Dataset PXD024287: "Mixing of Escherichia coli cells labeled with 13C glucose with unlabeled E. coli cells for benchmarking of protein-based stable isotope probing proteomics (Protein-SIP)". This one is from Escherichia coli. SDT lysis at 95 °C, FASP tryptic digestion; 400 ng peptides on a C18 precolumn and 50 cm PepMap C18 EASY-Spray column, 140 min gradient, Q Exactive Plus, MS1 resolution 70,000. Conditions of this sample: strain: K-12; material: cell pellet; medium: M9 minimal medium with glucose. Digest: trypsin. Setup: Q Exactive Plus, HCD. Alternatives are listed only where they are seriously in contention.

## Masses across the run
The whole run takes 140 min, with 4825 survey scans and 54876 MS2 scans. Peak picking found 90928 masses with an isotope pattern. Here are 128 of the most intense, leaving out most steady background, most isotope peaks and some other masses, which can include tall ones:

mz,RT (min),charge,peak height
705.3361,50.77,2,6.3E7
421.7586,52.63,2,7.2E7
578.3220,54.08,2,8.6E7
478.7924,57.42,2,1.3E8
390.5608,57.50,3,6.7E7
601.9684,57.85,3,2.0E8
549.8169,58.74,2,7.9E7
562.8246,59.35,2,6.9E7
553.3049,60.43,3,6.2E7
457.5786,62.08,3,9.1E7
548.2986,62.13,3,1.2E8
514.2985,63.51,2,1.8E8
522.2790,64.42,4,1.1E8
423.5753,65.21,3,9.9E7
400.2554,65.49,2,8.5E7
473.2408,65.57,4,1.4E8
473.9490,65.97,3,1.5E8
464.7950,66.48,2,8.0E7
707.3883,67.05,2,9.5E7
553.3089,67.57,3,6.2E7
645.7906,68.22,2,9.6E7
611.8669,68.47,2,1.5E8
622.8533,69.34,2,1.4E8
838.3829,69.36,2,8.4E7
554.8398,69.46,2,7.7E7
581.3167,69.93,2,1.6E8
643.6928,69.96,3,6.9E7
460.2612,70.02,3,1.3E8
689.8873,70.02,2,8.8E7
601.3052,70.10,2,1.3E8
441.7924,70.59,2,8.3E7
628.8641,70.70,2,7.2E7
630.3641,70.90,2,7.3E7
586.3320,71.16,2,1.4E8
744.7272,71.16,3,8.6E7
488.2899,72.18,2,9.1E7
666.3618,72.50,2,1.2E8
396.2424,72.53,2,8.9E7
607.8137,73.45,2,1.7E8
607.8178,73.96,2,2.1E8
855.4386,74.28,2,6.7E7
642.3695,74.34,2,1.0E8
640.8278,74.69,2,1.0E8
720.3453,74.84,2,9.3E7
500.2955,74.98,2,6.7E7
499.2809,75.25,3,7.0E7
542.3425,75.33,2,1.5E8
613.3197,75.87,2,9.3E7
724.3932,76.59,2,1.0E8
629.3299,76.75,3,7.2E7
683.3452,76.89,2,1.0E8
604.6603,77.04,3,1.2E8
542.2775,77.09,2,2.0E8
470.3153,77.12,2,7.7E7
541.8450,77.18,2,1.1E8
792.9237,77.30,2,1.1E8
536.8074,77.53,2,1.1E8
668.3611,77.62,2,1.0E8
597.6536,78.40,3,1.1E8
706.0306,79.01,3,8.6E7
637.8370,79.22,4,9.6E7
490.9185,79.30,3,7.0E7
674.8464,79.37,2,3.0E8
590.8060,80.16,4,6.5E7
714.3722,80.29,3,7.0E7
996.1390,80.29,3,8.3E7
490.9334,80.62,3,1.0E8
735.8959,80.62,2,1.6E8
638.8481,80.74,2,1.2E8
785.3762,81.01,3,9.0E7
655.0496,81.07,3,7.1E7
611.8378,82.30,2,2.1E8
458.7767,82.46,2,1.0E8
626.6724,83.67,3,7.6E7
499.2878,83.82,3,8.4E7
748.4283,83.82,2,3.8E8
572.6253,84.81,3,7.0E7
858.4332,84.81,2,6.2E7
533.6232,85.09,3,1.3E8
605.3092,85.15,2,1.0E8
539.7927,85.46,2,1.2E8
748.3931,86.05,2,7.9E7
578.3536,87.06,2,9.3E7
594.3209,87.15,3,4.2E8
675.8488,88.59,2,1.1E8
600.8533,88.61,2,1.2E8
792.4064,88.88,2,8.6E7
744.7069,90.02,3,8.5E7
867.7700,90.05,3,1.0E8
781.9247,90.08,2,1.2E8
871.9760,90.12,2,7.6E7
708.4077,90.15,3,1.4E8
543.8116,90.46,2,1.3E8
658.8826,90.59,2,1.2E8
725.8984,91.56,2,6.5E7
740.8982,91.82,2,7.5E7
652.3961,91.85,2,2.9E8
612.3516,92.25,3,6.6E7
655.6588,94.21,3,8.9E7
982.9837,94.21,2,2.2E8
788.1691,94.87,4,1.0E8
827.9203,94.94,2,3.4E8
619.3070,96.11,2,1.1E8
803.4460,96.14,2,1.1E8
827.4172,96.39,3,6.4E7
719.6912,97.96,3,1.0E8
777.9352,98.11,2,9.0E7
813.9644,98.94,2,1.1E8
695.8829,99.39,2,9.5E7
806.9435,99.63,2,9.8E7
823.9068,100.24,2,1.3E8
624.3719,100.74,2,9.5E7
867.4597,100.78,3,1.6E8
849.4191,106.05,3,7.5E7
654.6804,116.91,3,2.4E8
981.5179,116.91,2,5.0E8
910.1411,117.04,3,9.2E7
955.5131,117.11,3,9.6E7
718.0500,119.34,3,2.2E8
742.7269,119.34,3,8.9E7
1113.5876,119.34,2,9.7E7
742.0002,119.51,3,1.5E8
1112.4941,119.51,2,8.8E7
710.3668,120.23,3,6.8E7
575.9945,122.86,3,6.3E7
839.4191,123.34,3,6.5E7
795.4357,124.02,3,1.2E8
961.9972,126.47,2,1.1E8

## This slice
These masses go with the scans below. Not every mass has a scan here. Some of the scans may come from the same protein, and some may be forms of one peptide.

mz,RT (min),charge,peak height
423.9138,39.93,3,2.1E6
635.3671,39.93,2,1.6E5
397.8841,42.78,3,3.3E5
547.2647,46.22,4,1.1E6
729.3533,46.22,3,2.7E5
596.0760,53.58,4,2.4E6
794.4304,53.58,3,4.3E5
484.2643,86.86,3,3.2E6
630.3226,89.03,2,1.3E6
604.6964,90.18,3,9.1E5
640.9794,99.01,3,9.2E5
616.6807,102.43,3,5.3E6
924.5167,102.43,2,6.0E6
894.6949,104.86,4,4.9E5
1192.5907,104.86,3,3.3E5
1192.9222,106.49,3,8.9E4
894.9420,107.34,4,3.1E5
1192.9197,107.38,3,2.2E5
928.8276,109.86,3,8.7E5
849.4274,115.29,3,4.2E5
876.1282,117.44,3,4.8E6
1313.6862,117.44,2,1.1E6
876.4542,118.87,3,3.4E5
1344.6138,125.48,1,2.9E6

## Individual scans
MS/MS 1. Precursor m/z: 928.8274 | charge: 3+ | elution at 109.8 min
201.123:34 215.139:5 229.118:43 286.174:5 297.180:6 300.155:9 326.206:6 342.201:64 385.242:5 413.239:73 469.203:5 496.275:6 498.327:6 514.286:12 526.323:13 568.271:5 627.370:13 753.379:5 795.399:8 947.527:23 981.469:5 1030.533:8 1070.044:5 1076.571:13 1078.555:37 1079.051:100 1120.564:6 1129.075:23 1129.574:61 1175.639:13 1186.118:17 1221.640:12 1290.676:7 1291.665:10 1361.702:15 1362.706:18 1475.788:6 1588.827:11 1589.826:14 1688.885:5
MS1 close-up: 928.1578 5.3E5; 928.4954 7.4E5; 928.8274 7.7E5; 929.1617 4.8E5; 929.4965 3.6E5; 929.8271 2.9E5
Putative IDs:
1) DLLAITPGENAVN[+0.9840]IADVEPASELFKR via the M+1 peak | 50%
2) DLLAITPGENAVNIADVEPASELFKR via the M+2 peak | 35%
3) DLLAITPGEN[+0.9840]AVNIADVEPASELFKR via the M+1 peak | 5%
A deamidated peptide is hard to tell from a heavier isotope of the unmodified one.
From: Glutamate synthase [NADPH] large chain (gltB, P09831)
Labelled peaks for the first candidate:
mz,ion
201.12,a(2)
215.14,internal IT
229.12,b(2)
286.17,internal AIT
300.16,internal N[+0.9840]IA
342.20,b(3)
385.24,a(4)
413.24,b(4)
469.20,internal PGENA
498.33,a(5)
526.32,b(5)
568.27,internal PGENAV
627.37,b(6)
947.53,y(8)
1070.04,y(20)-H2O²⁺
1076.57,y(9)
1079.05,y(20)²⁺
1120.56,y(21)-H2O²⁺
1129.57,y(21)²⁺
1175.64,y(10)
1186.12,y(22)²⁺
1221.64,y(23)²⁺
1290.68,y(11)
1291.67,b(13)-H2O
1361.70,y(12)
1362.71,y(12) 13C
1475.79,b(15)-H2O
1589.83,y(14)
1688.89,y(15)

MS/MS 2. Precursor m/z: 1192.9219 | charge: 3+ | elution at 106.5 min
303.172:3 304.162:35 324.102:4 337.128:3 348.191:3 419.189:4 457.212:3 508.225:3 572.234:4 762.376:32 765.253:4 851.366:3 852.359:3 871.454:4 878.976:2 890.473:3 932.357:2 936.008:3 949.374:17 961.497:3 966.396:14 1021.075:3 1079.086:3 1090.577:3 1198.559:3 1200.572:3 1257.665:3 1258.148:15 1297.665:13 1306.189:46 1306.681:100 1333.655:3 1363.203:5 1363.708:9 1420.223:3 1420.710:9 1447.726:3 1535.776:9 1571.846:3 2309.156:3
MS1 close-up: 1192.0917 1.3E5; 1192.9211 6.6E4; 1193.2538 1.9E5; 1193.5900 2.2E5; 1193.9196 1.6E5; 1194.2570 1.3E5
Putative IDs:
1) ALYC[+57.0215]TENNPPFDN[+0.9840]GLLNAQLLQQAKPFVDER | 45%
2) ALYC[+57.0215]TENNPPFDNGLLN[+0.9840]AQLLQQAKPFVDER | 30%
These differ only in where the modification sits.
From: Glutamate synthase [NADPH] large chain (gltB, P09831), if the peptide is right
Labelled peaks for the first candidate:
mz,ion
304.16,y(2)
324.10,internal YC[+57.0215]
348.19,b(3)
419.19,y(3)
457.21,internal PPFD
508.23,b(4)
572.23,internal PPFDN[+0.9840]
762.38,y(6)
852.36,b(7)
878.98,y(15)²⁺
890.47,y(7)
949.37,b(8)-NH3
961.50,y(8)
966.40,b(8)
1257.67,y(22)²⁺
1297.67,y(23)-NH3²⁺
1306.19,y(23)²⁺
1306.68,y(23)²⁺ 13C
1363.20,y(24)²⁺
1363.71,y(24)²⁺ 13C
1420.22,y(25)²⁺
1447.73,b(26)-H2O²⁺
1571.85,y(13)

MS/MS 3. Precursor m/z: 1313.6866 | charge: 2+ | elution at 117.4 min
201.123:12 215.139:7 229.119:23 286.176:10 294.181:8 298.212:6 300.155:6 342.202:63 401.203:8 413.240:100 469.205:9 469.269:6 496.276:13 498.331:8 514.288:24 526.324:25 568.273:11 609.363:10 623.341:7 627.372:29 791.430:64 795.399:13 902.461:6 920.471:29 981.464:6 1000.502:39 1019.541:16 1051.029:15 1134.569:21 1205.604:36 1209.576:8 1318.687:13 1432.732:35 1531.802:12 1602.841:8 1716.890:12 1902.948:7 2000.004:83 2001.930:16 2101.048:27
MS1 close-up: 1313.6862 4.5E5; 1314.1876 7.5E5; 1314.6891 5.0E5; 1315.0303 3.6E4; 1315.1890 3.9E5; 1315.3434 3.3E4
Putative IDs:
1) DLLAITPGENAVNIADVEPASELFK | 99%
From: Glutamate synthase [NADPH] large chain (gltB, P09831)
Labelled peaks:
mz,ion
201.12,a(2)
215.14,internal IT
229.12,b(2)
286.18,internal AIT
294.18,y(2)
298.21,internal LLA
300.16,internal IAD
342.20,b(3)
401.20,internal ASEL
413.24,b(4)
469.21,internal PGENA
498.33,a(5)
526.32,b(5)
568.27,internal PGENAV
609.36,b(6)-H2O
623.34,y(5)
627.37,b(6)
791.43,y(7)
902.46,y(8)-H2O
920.47,y(8)
1000.50,y(19)²⁺
1019.54,y(9)
1051.03,y(20)²⁺
1134.57,y(10)
1205.60,y(11)
1318.69,y(12)
1432.73,y(13)
1531.80,y(14)
1602.84,y(15)
1716.89,y(16)
1902.95,y(18)
2000.00,y(19)
2101.05,y(20)

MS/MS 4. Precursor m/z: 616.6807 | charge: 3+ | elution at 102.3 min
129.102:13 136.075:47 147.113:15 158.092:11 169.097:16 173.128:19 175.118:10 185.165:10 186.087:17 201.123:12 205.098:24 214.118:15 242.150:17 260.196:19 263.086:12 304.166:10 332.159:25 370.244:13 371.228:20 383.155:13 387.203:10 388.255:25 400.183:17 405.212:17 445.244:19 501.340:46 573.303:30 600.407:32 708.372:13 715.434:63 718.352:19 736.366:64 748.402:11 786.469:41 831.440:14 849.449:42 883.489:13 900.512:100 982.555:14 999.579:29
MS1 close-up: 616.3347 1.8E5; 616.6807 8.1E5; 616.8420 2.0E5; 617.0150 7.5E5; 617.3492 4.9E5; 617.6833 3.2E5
Putative IDs:
1) FGVTPAYLVNADVIQIK | 99%
From: Glutamate synthase [NADPH] large chain (gltB, P09831)
Labelled peaks:
mz,ion
129.10,y(1)-H2O
136.08,imm(Y)
147.11,y(1)
158.09,internal NA-CO
169.10,internal PA
173.13,internal VT-CO
186.09,internal NA
201.12,internal VT
205.10,b(2)
214.12,internal VN
242.15,internal IQ
260.20,y(2)
304.17,b(3)
332.16,internal PAY
370.24,y(3)-H2O
371.23,y(3)-NH3
387.20,b(4)-H2O
388.26,y(3)
400.18,internal VNAD
405.21,b(4)
445.24,internal PAYL
501.34,y(4)
573.30,b(6)
600.41,y(5)
708.37,a(7)
715.43,y(6)
718.35,b(7)-H2O
736.37,b(7)
786.47,y(7)
831.44,b(8)-H2O
849.45,b(8)
883.49,y(8)-NH3
900.51,y(8)
982.56,y(9)-NH3
999.58,y(9)

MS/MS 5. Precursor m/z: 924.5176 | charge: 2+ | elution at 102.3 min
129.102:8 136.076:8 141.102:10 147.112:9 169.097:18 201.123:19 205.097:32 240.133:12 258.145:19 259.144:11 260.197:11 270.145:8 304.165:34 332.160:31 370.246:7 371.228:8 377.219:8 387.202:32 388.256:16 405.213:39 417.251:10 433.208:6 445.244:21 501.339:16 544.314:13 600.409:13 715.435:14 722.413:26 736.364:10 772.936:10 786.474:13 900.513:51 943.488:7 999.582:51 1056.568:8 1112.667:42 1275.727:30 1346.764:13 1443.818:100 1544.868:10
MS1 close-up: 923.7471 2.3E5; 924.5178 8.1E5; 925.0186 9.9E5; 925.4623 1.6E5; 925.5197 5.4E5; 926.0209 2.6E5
The same neutral mass as scan 4, in a different charge state and at about the same time. Shared peaks include scan 4's y(2), y(3), y(4), y(5), y(6), y(7), y(8) and y(9).
Putative IDs:
1) FGVTPAYLVNADVIQIK | 99%
From: Glutamate synthase [NADPH] large chain (gltB, P09831)
Labelled peaks:
mz,ion
129.10,y(1)-H2O
136.08,imm(Y)
141.10,internal PA-CO
147.11,y(1)
169.10,internal PA
201.12,internal VT
205.10,b(2)
240.13,internal GVT-H2O
258.15,internal GVT
260.20,y(2)
270.15,internal TPA
304.17,b(3)
332.16,internal PAY
370.25,y(3)-H2O
371.23,y(3)-NH3
377.22,a(4)
387.20,b(4)-H2O
388.26,y(3)
405.21,b(4)
433.21,internal TPAY
445.24,internal PAYL
501.34,y(4)
544.31,internal PAYLV
600.41,y(5)
715.44,y(6)
722.41,y(13)²⁺
736.36,b(7)
772.94,y(14)²⁺
786.47,y(7)
900.51,y(8)
999.58,y(9)
1112.67,y(10)
1275.73,y(11)
1346.76,y(12)
1443.82,y(13)
1544.87,y(14)

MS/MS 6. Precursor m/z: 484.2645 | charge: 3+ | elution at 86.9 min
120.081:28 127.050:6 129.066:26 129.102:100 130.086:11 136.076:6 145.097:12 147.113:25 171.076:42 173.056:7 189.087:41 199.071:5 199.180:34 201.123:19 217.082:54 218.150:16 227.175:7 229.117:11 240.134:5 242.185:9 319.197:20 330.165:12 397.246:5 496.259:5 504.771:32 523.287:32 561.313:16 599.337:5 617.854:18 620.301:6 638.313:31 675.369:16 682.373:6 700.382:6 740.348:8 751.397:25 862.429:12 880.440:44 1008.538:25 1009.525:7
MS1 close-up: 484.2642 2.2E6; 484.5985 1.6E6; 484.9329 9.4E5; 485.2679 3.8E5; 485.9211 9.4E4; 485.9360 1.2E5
Putative IDs:
1) TDLLKELDGFTAK | 99%
From: Glutamate synthase [NADPH] large chain (gltB, P09831)
Labelled peaks:
mz,ion
120.08,imm(F)
129.10,y(1)-H2O
130.09,y(1)-NH3
147.11,y(1)
173.06,internal DG
189.09,a(2)
199.07,b(2)-H2O
199.18,internal LL-CO
201.12,y(2)-NH3
217.08,b(2)
218.15,y(2)
227.18,internal LL
229.12,internal DL
242.19,internal LK
319.20,y(3)
330.17,b(3)
496.26,y(9)-NH3²⁺
504.77,y(9)²⁺
523.29,y(5)
561.31,y(10)²⁺
617.85,y(11)²⁺
620.30,y(6)-H2O
638.31,y(6)
675.37,y(12)²⁺
682.37,b(6)-H2O
700.38,b(6)
751.40,y(7)
862.43,y(8)-H2O
880.44,y(8)
1008.54,y(9)

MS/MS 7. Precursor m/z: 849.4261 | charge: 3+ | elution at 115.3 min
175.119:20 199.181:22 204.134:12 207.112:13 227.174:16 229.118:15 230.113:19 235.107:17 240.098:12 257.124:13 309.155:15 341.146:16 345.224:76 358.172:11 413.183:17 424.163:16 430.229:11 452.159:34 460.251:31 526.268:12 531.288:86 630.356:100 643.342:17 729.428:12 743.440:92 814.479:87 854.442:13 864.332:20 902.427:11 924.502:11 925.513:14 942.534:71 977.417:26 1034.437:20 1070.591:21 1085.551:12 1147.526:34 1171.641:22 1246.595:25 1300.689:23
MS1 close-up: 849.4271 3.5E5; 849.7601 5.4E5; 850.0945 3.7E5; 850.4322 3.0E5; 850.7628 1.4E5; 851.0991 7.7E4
Putative IDs:
1) YAGC[+57.0215]PWELGLVETQQALVAN[+0.9840]GLR | 99%
From: Glutamate synthase [NADPH] large chain (gltB, P09831)
Labelled peaks:
mz,ion
175.12,y(1)
207.11,a(2)
229.12,internal VE
230.11,internal TQ
235.11,b(2)
257.12,internal QQ
345.22,y(3)
358.17,internal TQQ
413.18,internal PWE
424.16,a(4)
452.16,b(4)
460.25,y(4)
526.27,internal PWEL
531.29,y(5)
630.36,y(6)
743.44,y(7)
814.48,y(8)
864.33,b(7)
925.51,y(9)-NH3
942.53,y(9)
977.42,b(8)
1034.44,b(9)
1070.59,y(10)
1147.53,b(10)
1171.64,y(11)
1246.60,b(11)
1300.69,y(12)

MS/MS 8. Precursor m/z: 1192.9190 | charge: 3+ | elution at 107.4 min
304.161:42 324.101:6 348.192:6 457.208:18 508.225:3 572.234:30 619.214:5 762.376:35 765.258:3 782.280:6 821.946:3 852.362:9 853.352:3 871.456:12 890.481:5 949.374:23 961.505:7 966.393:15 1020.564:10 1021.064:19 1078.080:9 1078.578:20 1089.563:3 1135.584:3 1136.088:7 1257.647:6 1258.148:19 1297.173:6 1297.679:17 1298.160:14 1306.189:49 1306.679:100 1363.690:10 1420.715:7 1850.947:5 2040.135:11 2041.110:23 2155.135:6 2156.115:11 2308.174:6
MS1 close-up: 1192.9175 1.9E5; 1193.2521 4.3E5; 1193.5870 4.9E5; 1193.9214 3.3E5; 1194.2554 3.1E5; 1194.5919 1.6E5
Putative IDs:
1) ALYC[+57.0215]TENNPPFDN[+0.9840]GLLNAQLLQQAKPFVDER | 85%
From: Glutamate synthase [NADPH] large chain (gltB, P09831)
Labelled peaks:
mz,ion
304.16,y(2)
324.10,internal YC[+57.0215]
348.19,b(3)
457.21,internal PPFD
508.23,b(4)
572.23,internal PPFDN[+0.9840]
762.38,y(6)
821.95,y(14)²⁺
852.36,b(7)
890.48,y(7)
949.37,b(8)-NH3
961.51,y(8)
966.39,b(8)
1020.56,y(18)²⁺
1021.06,y(18)²⁺ 13C
1078.08,y(19)²⁺
1078.58,y(19)²⁺ 13C
1089.56,y(9)
1135.58,y(20)²⁺
1136.09,y(20)²⁺ 13C
1257.65,y(22)²⁺
1258.15,y(22)²⁺ 13C
1297.17,y(23)-H2O²⁺
1297.68,y(23)-NH3²⁺
1306.19,y(23)²⁺
1306.68,y(23)²⁺ 13C
2040.14,y(18)
2155.14,y(19)

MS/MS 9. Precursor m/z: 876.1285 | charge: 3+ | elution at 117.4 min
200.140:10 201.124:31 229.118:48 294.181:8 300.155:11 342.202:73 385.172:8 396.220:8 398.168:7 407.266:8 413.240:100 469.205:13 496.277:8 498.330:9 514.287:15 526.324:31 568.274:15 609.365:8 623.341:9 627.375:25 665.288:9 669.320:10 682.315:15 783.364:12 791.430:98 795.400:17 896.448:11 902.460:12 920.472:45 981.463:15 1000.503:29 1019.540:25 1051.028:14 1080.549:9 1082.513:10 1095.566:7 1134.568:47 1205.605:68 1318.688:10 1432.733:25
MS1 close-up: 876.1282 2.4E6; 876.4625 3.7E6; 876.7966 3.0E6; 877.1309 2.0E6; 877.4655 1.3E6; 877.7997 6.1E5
Same neutral mass as scan 3, at another charge and at about the same time. Shared peaks include that scan's y(8), y(9), y(10), y(11), y(12), y(13), y(19)²⁺ and y(20)²⁺.
Putative IDs:
1) DLLAITPGENAVNIADVEPASELFK | 99%
From: Glutamate synthase [NADPH] large chain (gltB, P09831)
Labelled peaks:
mz,ion
201.12,a(2)
229.12,b(2)
294.18,y(2)
300.16,internal IAD
342.20,b(3)
385.17,internal TPGE
396.22,y(7)²⁺
398.17,internal PGEN
407.27,y(3)
413.24,b(4)
469.21,internal PGENA
498.33,a(5)
526.32,b(5)
568.27,internal PGENAV
609.37,b(6)-H2O
623.34,y(5)
627.38,b(6)
791.43,y(7)
902.46,y(8)-H2O
920.47,y(8)
1000.50,y(19)²⁺
1019.54,y(9)
1051.03,y(20)²⁺
1095.57,b(11)
1134.57,y(10)
1205.61,y(11)
1318.69,y(12)
1432.73,y(13)

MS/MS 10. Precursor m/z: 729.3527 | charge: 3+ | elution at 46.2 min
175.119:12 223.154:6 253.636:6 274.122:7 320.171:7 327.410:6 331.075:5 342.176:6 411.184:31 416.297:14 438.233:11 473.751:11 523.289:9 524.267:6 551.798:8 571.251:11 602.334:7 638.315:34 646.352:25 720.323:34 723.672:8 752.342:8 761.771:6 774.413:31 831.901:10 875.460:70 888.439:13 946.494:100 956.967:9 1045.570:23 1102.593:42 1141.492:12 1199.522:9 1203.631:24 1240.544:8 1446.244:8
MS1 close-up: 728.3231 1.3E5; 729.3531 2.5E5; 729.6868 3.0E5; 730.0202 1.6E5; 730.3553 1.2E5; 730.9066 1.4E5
Putative IDs:
1) IC[+57.0215]HLNNC[+57.0215]ATGVATQDDKLR | 99%
From: Glutamate synthase [NADPH] large chain (gltB, P09831)
Labelled peaks:
mz,ion
175.12,y(1)
253.64,b(4)-H2O²⁺
274.12,b(2)
342.18,internal LNN
411.18,b(3)
416.30,y(3)
438.23,y(7)²⁺
473.75,y(8)²⁺
523.29,y(9)²⁺
524.27,b(4)
551.80,y(10)²⁺
571.25,b(10)²⁺
638.32,b(5)
646.35,y(5)
723.67,precursor-NH3³⁺
752.34,b(6)
774.41,y(6)
831.90,y(15)²⁺
875.46,y(7)
888.44,y(16)²⁺
946.49,y(8)
956.97,y(17)²⁺
1045.57,y(9)
1102.59,y(10)
1141.49,b(10)
1203.63,y(11)
1240.54,b(11)

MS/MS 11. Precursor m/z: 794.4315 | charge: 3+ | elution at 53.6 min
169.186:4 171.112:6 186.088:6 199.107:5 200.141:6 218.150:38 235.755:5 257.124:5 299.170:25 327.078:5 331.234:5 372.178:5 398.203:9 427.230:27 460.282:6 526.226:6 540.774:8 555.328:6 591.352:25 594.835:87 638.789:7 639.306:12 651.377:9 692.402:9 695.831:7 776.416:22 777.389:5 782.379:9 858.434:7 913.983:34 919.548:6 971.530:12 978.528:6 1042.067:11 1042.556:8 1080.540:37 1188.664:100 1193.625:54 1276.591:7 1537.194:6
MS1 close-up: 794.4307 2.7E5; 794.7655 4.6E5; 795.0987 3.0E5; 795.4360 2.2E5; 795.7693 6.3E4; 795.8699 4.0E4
Putative IDs:
1) VAQGAKPGEGGQLPGDKVTPYIAK | 90%
From: Glutamate synthase [NADPH] large chain (gltB, P09831)
Labelled peaks:
mz,ion
171.11,b(2)
186.09,internal QG
199.11,internal TP
200.14,y(2)-H2O
218.15,y(2)
257.12,internal AQG
299.17,b(3)
331.23,y(3)
398.20,internal PGDK
427.23,b(5)
460.28,y(8)²⁺
526.23,internal PGEGGQ
540.77,b(12)²⁺
555.33,b(6)
591.35,y(5)
594.84,y(11)²⁺
651.38,y(12)²⁺
692.40,y(6)
913.98,y(18)²⁺
919.55,y(8)
1042.07,y(21)²⁺
1080.54,b(12)
1188.66,y(11)
1193.63,b(13)

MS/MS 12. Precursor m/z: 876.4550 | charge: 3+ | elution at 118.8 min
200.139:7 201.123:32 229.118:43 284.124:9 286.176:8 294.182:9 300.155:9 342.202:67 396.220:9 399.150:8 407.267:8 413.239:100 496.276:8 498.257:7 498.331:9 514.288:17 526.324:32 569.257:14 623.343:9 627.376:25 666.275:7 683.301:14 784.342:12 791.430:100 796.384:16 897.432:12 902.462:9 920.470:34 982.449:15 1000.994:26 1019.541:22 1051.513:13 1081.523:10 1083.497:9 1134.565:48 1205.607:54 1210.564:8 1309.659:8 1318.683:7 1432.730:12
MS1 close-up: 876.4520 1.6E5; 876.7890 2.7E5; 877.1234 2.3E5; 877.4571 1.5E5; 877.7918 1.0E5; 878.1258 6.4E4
Against scan 9, this peptide measures about 0.98 Da heavier. Shared peaks include scan 9's y(7), y(7)²⁺, y(8), y(9), y(10), y(11), y(12) and y(13). Shifted by that mass, divided by the ion's charge: that scan's y(19)²⁺ to 1000.99, y(20)²⁺ to 1051.51.
Putative IDs:
1) DLLAITPGEN[+0.9840]AVNIADVEPASELFK | 85%
From: Glutamate synthase [NADPH] large chain (gltB, P09831)
Labelled peaks:
mz,ion
201.12,a(2)
229.12,b(2)
284.12,internal PGE
286.18,internal AIT
294.18,y(2)
300.16,internal IAD
342.20,b(3)
396.22,y(7)²⁺
399.15,internal PGEN[+0.9840]
407.27,y(3)
413.24,b(4)
498.26,internal PASEL
498.33,a(5)
526.32,b(5)
569.26,internal PGEN[+0.9840]AV
623.34,y(5)
627.38,b(6)
791.43,y(7)
902.46,y(8)-H2O
920.47,y(8)
1000.99,y(19)²⁺
1019.54,y(9)
1051.51,y(20)²⁺
1134.57,y(10)
1205.61,y(11)
1309.66,b(13)
1318.68,y(12)
1432.73,y(13)

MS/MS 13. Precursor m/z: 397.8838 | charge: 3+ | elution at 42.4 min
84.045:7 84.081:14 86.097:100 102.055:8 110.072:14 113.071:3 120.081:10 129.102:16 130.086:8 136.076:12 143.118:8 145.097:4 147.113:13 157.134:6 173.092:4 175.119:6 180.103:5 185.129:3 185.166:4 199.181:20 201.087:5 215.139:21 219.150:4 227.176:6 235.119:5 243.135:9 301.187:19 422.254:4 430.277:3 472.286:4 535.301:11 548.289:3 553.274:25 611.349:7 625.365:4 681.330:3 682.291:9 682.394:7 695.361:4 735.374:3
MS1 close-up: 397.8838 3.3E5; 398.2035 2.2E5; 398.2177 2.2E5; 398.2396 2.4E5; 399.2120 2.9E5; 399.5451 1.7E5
Putative IDs:
1) LLETAEPHPGK | 99%
From: Glutamate synthase [NADPH] large chain (gltB, P09831)
Labelled peaks:
mz,ion
84.05,imm(E-H2O)
84.08,imm(K-NH3)
86.10,imm(L/I)
102.06,imm(E)
110.07,imm(H)
129.10,y(1)-H2O
130.09,y(1)-NH3
145.10,internal TA-CO
147.11,y(1)
173.09,internal TA
199.18,a(2)
201.09,internal AE
215.14,internal LE-CO
227.18,b(2)
235.12,internal PH
243.14,internal LE
301.19,y(3)
535.30,y(5)
735.37,y(7)

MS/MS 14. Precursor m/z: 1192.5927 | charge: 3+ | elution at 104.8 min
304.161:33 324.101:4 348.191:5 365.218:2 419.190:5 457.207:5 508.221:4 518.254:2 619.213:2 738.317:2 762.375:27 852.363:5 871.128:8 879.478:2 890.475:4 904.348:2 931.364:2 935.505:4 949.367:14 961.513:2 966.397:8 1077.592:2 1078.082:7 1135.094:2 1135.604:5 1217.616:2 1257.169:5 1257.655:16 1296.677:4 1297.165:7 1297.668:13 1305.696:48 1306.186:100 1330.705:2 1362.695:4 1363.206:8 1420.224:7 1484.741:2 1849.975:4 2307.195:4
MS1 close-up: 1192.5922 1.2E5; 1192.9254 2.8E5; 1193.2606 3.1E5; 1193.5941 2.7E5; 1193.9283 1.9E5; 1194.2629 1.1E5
Relative to scan 8, this peptide measures about 0.98 Da lighter. Recurring here: scan 8's b(3), b(4), b(7), b(8), y(2), y(6), y(7) and y(8). Shifted by that mass, divided by the ion's charge: scan 8's y(19)²⁺ to 1077.59, y(20)²⁺ to 1135.09, y(22)²⁺ to 1257.17, y(23)²⁺ to 1305.70.
Putative IDs:
1) ALYC[+57.0215]TENNPPFDNGLLNAQLLQQAKPFVDER | 99%
From: Glutamate synthase [NADPH] large chain (gltB, P09831)
Labelled peaks:
mz,ion
304.16,y(2)
324.10,internal YC[+57.0215]
348.19,b(3)
419.19,y(3)
457.21,internal PPFD
508.22,b(4)
518.25,y(4)
738.32,b(6)
762.38,y(6)
852.36,b(7)
890.48,y(7)
935.51,y(16)²⁺
949.37,b(8)-NH3
961.51,y(8)
966.40,b(8)
1077.59,y(19)²⁺
1135.09,y(20)²⁺
1135.60,y(20)²⁺ 13C
1217.62,y(10)
1257.17,y(22)²⁺
1296.68,y(23)-H2O²⁺
1297.17,y(23)-NH3²⁺
1297.67,y(23)-NH3²⁺ 13C
1305.70,y(23)²⁺
1306.19,y(23)²⁺ 13C
1330.71,y(11)
1362.70,y(24)²⁺
1363.21,y(24)²⁺ 13C

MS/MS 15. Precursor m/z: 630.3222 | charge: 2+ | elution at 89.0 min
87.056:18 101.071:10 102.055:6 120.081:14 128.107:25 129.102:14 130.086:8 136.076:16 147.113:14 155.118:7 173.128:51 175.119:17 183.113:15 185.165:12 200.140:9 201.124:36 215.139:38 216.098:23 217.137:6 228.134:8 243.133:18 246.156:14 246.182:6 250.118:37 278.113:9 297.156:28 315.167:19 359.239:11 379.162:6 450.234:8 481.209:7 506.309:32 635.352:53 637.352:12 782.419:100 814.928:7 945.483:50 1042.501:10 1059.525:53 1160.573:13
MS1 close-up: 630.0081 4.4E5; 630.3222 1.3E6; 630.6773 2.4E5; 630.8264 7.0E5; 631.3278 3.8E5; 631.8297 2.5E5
Putative IDs:
1) VTNYFEFIAR | 99%
From: Glutamate synthase [NADPH] large chain (gltB, P09831)
Labelled peaks:
mz,ion
87.06,imm(N)
102.06,imm(E)
120.08,imm(F)
136.08,imm(Y)
173.13,a(2)
175.12,y(1)
183.11,b(2)-H2O
201.12,b(2)
216.10,internal TN
246.16,y(2)
250.12,internal NY-CO
278.11,internal NY
297.16,b(3)-H2O
315.17,b(3)
359.24,y(3)
379.16,internal TNY
506.31,y(4)
635.35,y(5)
782.42,y(6)
945.48,y(7)
1042.50,y(8)-NH3
1059.53,y(8)
1160.57,y(9)

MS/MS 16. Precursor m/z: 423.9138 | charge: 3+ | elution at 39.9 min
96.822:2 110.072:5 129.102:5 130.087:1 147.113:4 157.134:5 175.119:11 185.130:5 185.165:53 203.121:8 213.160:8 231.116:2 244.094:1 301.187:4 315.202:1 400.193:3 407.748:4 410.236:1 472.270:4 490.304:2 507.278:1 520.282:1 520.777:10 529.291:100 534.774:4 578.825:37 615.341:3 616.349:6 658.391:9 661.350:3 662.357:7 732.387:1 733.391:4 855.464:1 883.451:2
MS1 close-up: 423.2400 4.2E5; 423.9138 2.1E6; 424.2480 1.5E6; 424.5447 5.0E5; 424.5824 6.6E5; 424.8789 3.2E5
Putative IDs:
1) LVNERPATTLR | 99%
From: Glutamate synthase [NADPH] large chain (gltB, P09831)
Labelled peaks:
mz,ion
175.12,y(1)
185.17,a(2)
213.16,b(2)
244.09,internal NE
400.19,internal NER
407.75,y(7)²⁺
472.27,y(8)²⁺
490.30,y(4)
520.28,y(9)-H2O²⁺
520.78,y(9)-NH3²⁺
529.29,y(9)²⁺
578.83,y(10)²⁺
658.39,y(6)

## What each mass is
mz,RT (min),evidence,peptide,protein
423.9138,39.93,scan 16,LVNERPATTLR,gltB
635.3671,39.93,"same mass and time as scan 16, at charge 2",LVNERPATTLR,gltB
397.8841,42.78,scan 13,LLETAEPHPGK,gltB
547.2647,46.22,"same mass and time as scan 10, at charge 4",IC[+57.0215]HLNNC[+57.0215]ATGVATQDDKLR,gltB
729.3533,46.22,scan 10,IC[+57.0215]HLNNC[+57.0215]ATGVATQDDKLR,gltB
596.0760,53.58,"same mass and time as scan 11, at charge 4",VAQGAKPGEGGQLPGDKVTPYIAK,gltB
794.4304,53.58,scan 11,VAQGAKPGEGGQLPGDKVTPYIAK,gltB
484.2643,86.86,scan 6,TDLLKELDGFTAK,gltB
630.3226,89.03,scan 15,VTNYFEFIAR,gltB
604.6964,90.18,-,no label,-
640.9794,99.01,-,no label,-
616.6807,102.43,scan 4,FGVTPAYLVNADVIQIK,gltB
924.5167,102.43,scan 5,FGVTPAYLVNADVIQIK,gltB
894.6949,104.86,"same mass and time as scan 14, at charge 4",ALYC[+57.0215]TENNPPFDNGLLNAQLLQQAKPFVDER,gltB
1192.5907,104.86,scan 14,ALYC[+57.0215]TENNPPFDNGLLNAQLLQQAKPFVDER,gltB
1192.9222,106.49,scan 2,ALYC[+57.0215]TENNPPFDN[+0.9840]GLLNAQLLQQAKPFVDER (only a guess),"gltB, if the peptide is right"
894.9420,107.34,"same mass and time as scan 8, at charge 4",ALYC[+57.0215]TENNPPFDN[+0.9840]GLLNAQLLQQAKPFVDER,gltB
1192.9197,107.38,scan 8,ALYC[+57.0215]TENNPPFDN[+0.9840]GLLNAQLLQQAKPFVDER,gltB
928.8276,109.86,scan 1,DLLAITPGENAVN[+0.9840]IADVEPASELFKR via the M+1 peak (uncertain),gltB
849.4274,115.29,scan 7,YAGC[+57.0215]PWELGLVETQQALVAN[+0.9840]GLR,gltB
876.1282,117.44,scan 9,DLLAITPGENAVNIADVEPASELFK,gltB
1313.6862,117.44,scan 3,DLLAITPGENAVNIADVEPASELFK,gltB
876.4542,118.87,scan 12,DLLAITPGEN[+0.9840]AVNIADVEPASELFK,gltB
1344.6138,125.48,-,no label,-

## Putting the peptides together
- Scans 1, 3, 4, 5, 6, 7, 8, 9, 10, 11, 12, 13, 14, 15 and 16: 11 peptides of Glutamate synthase [NADPH] large chain (gltB, P09831). These scans cover residues 821-857, 915-955, 1040-1062, 1107-1125, 1136-1145, 1166-1178 and 1187-1228 of its 1486 residues. Scan 2 may belong here too.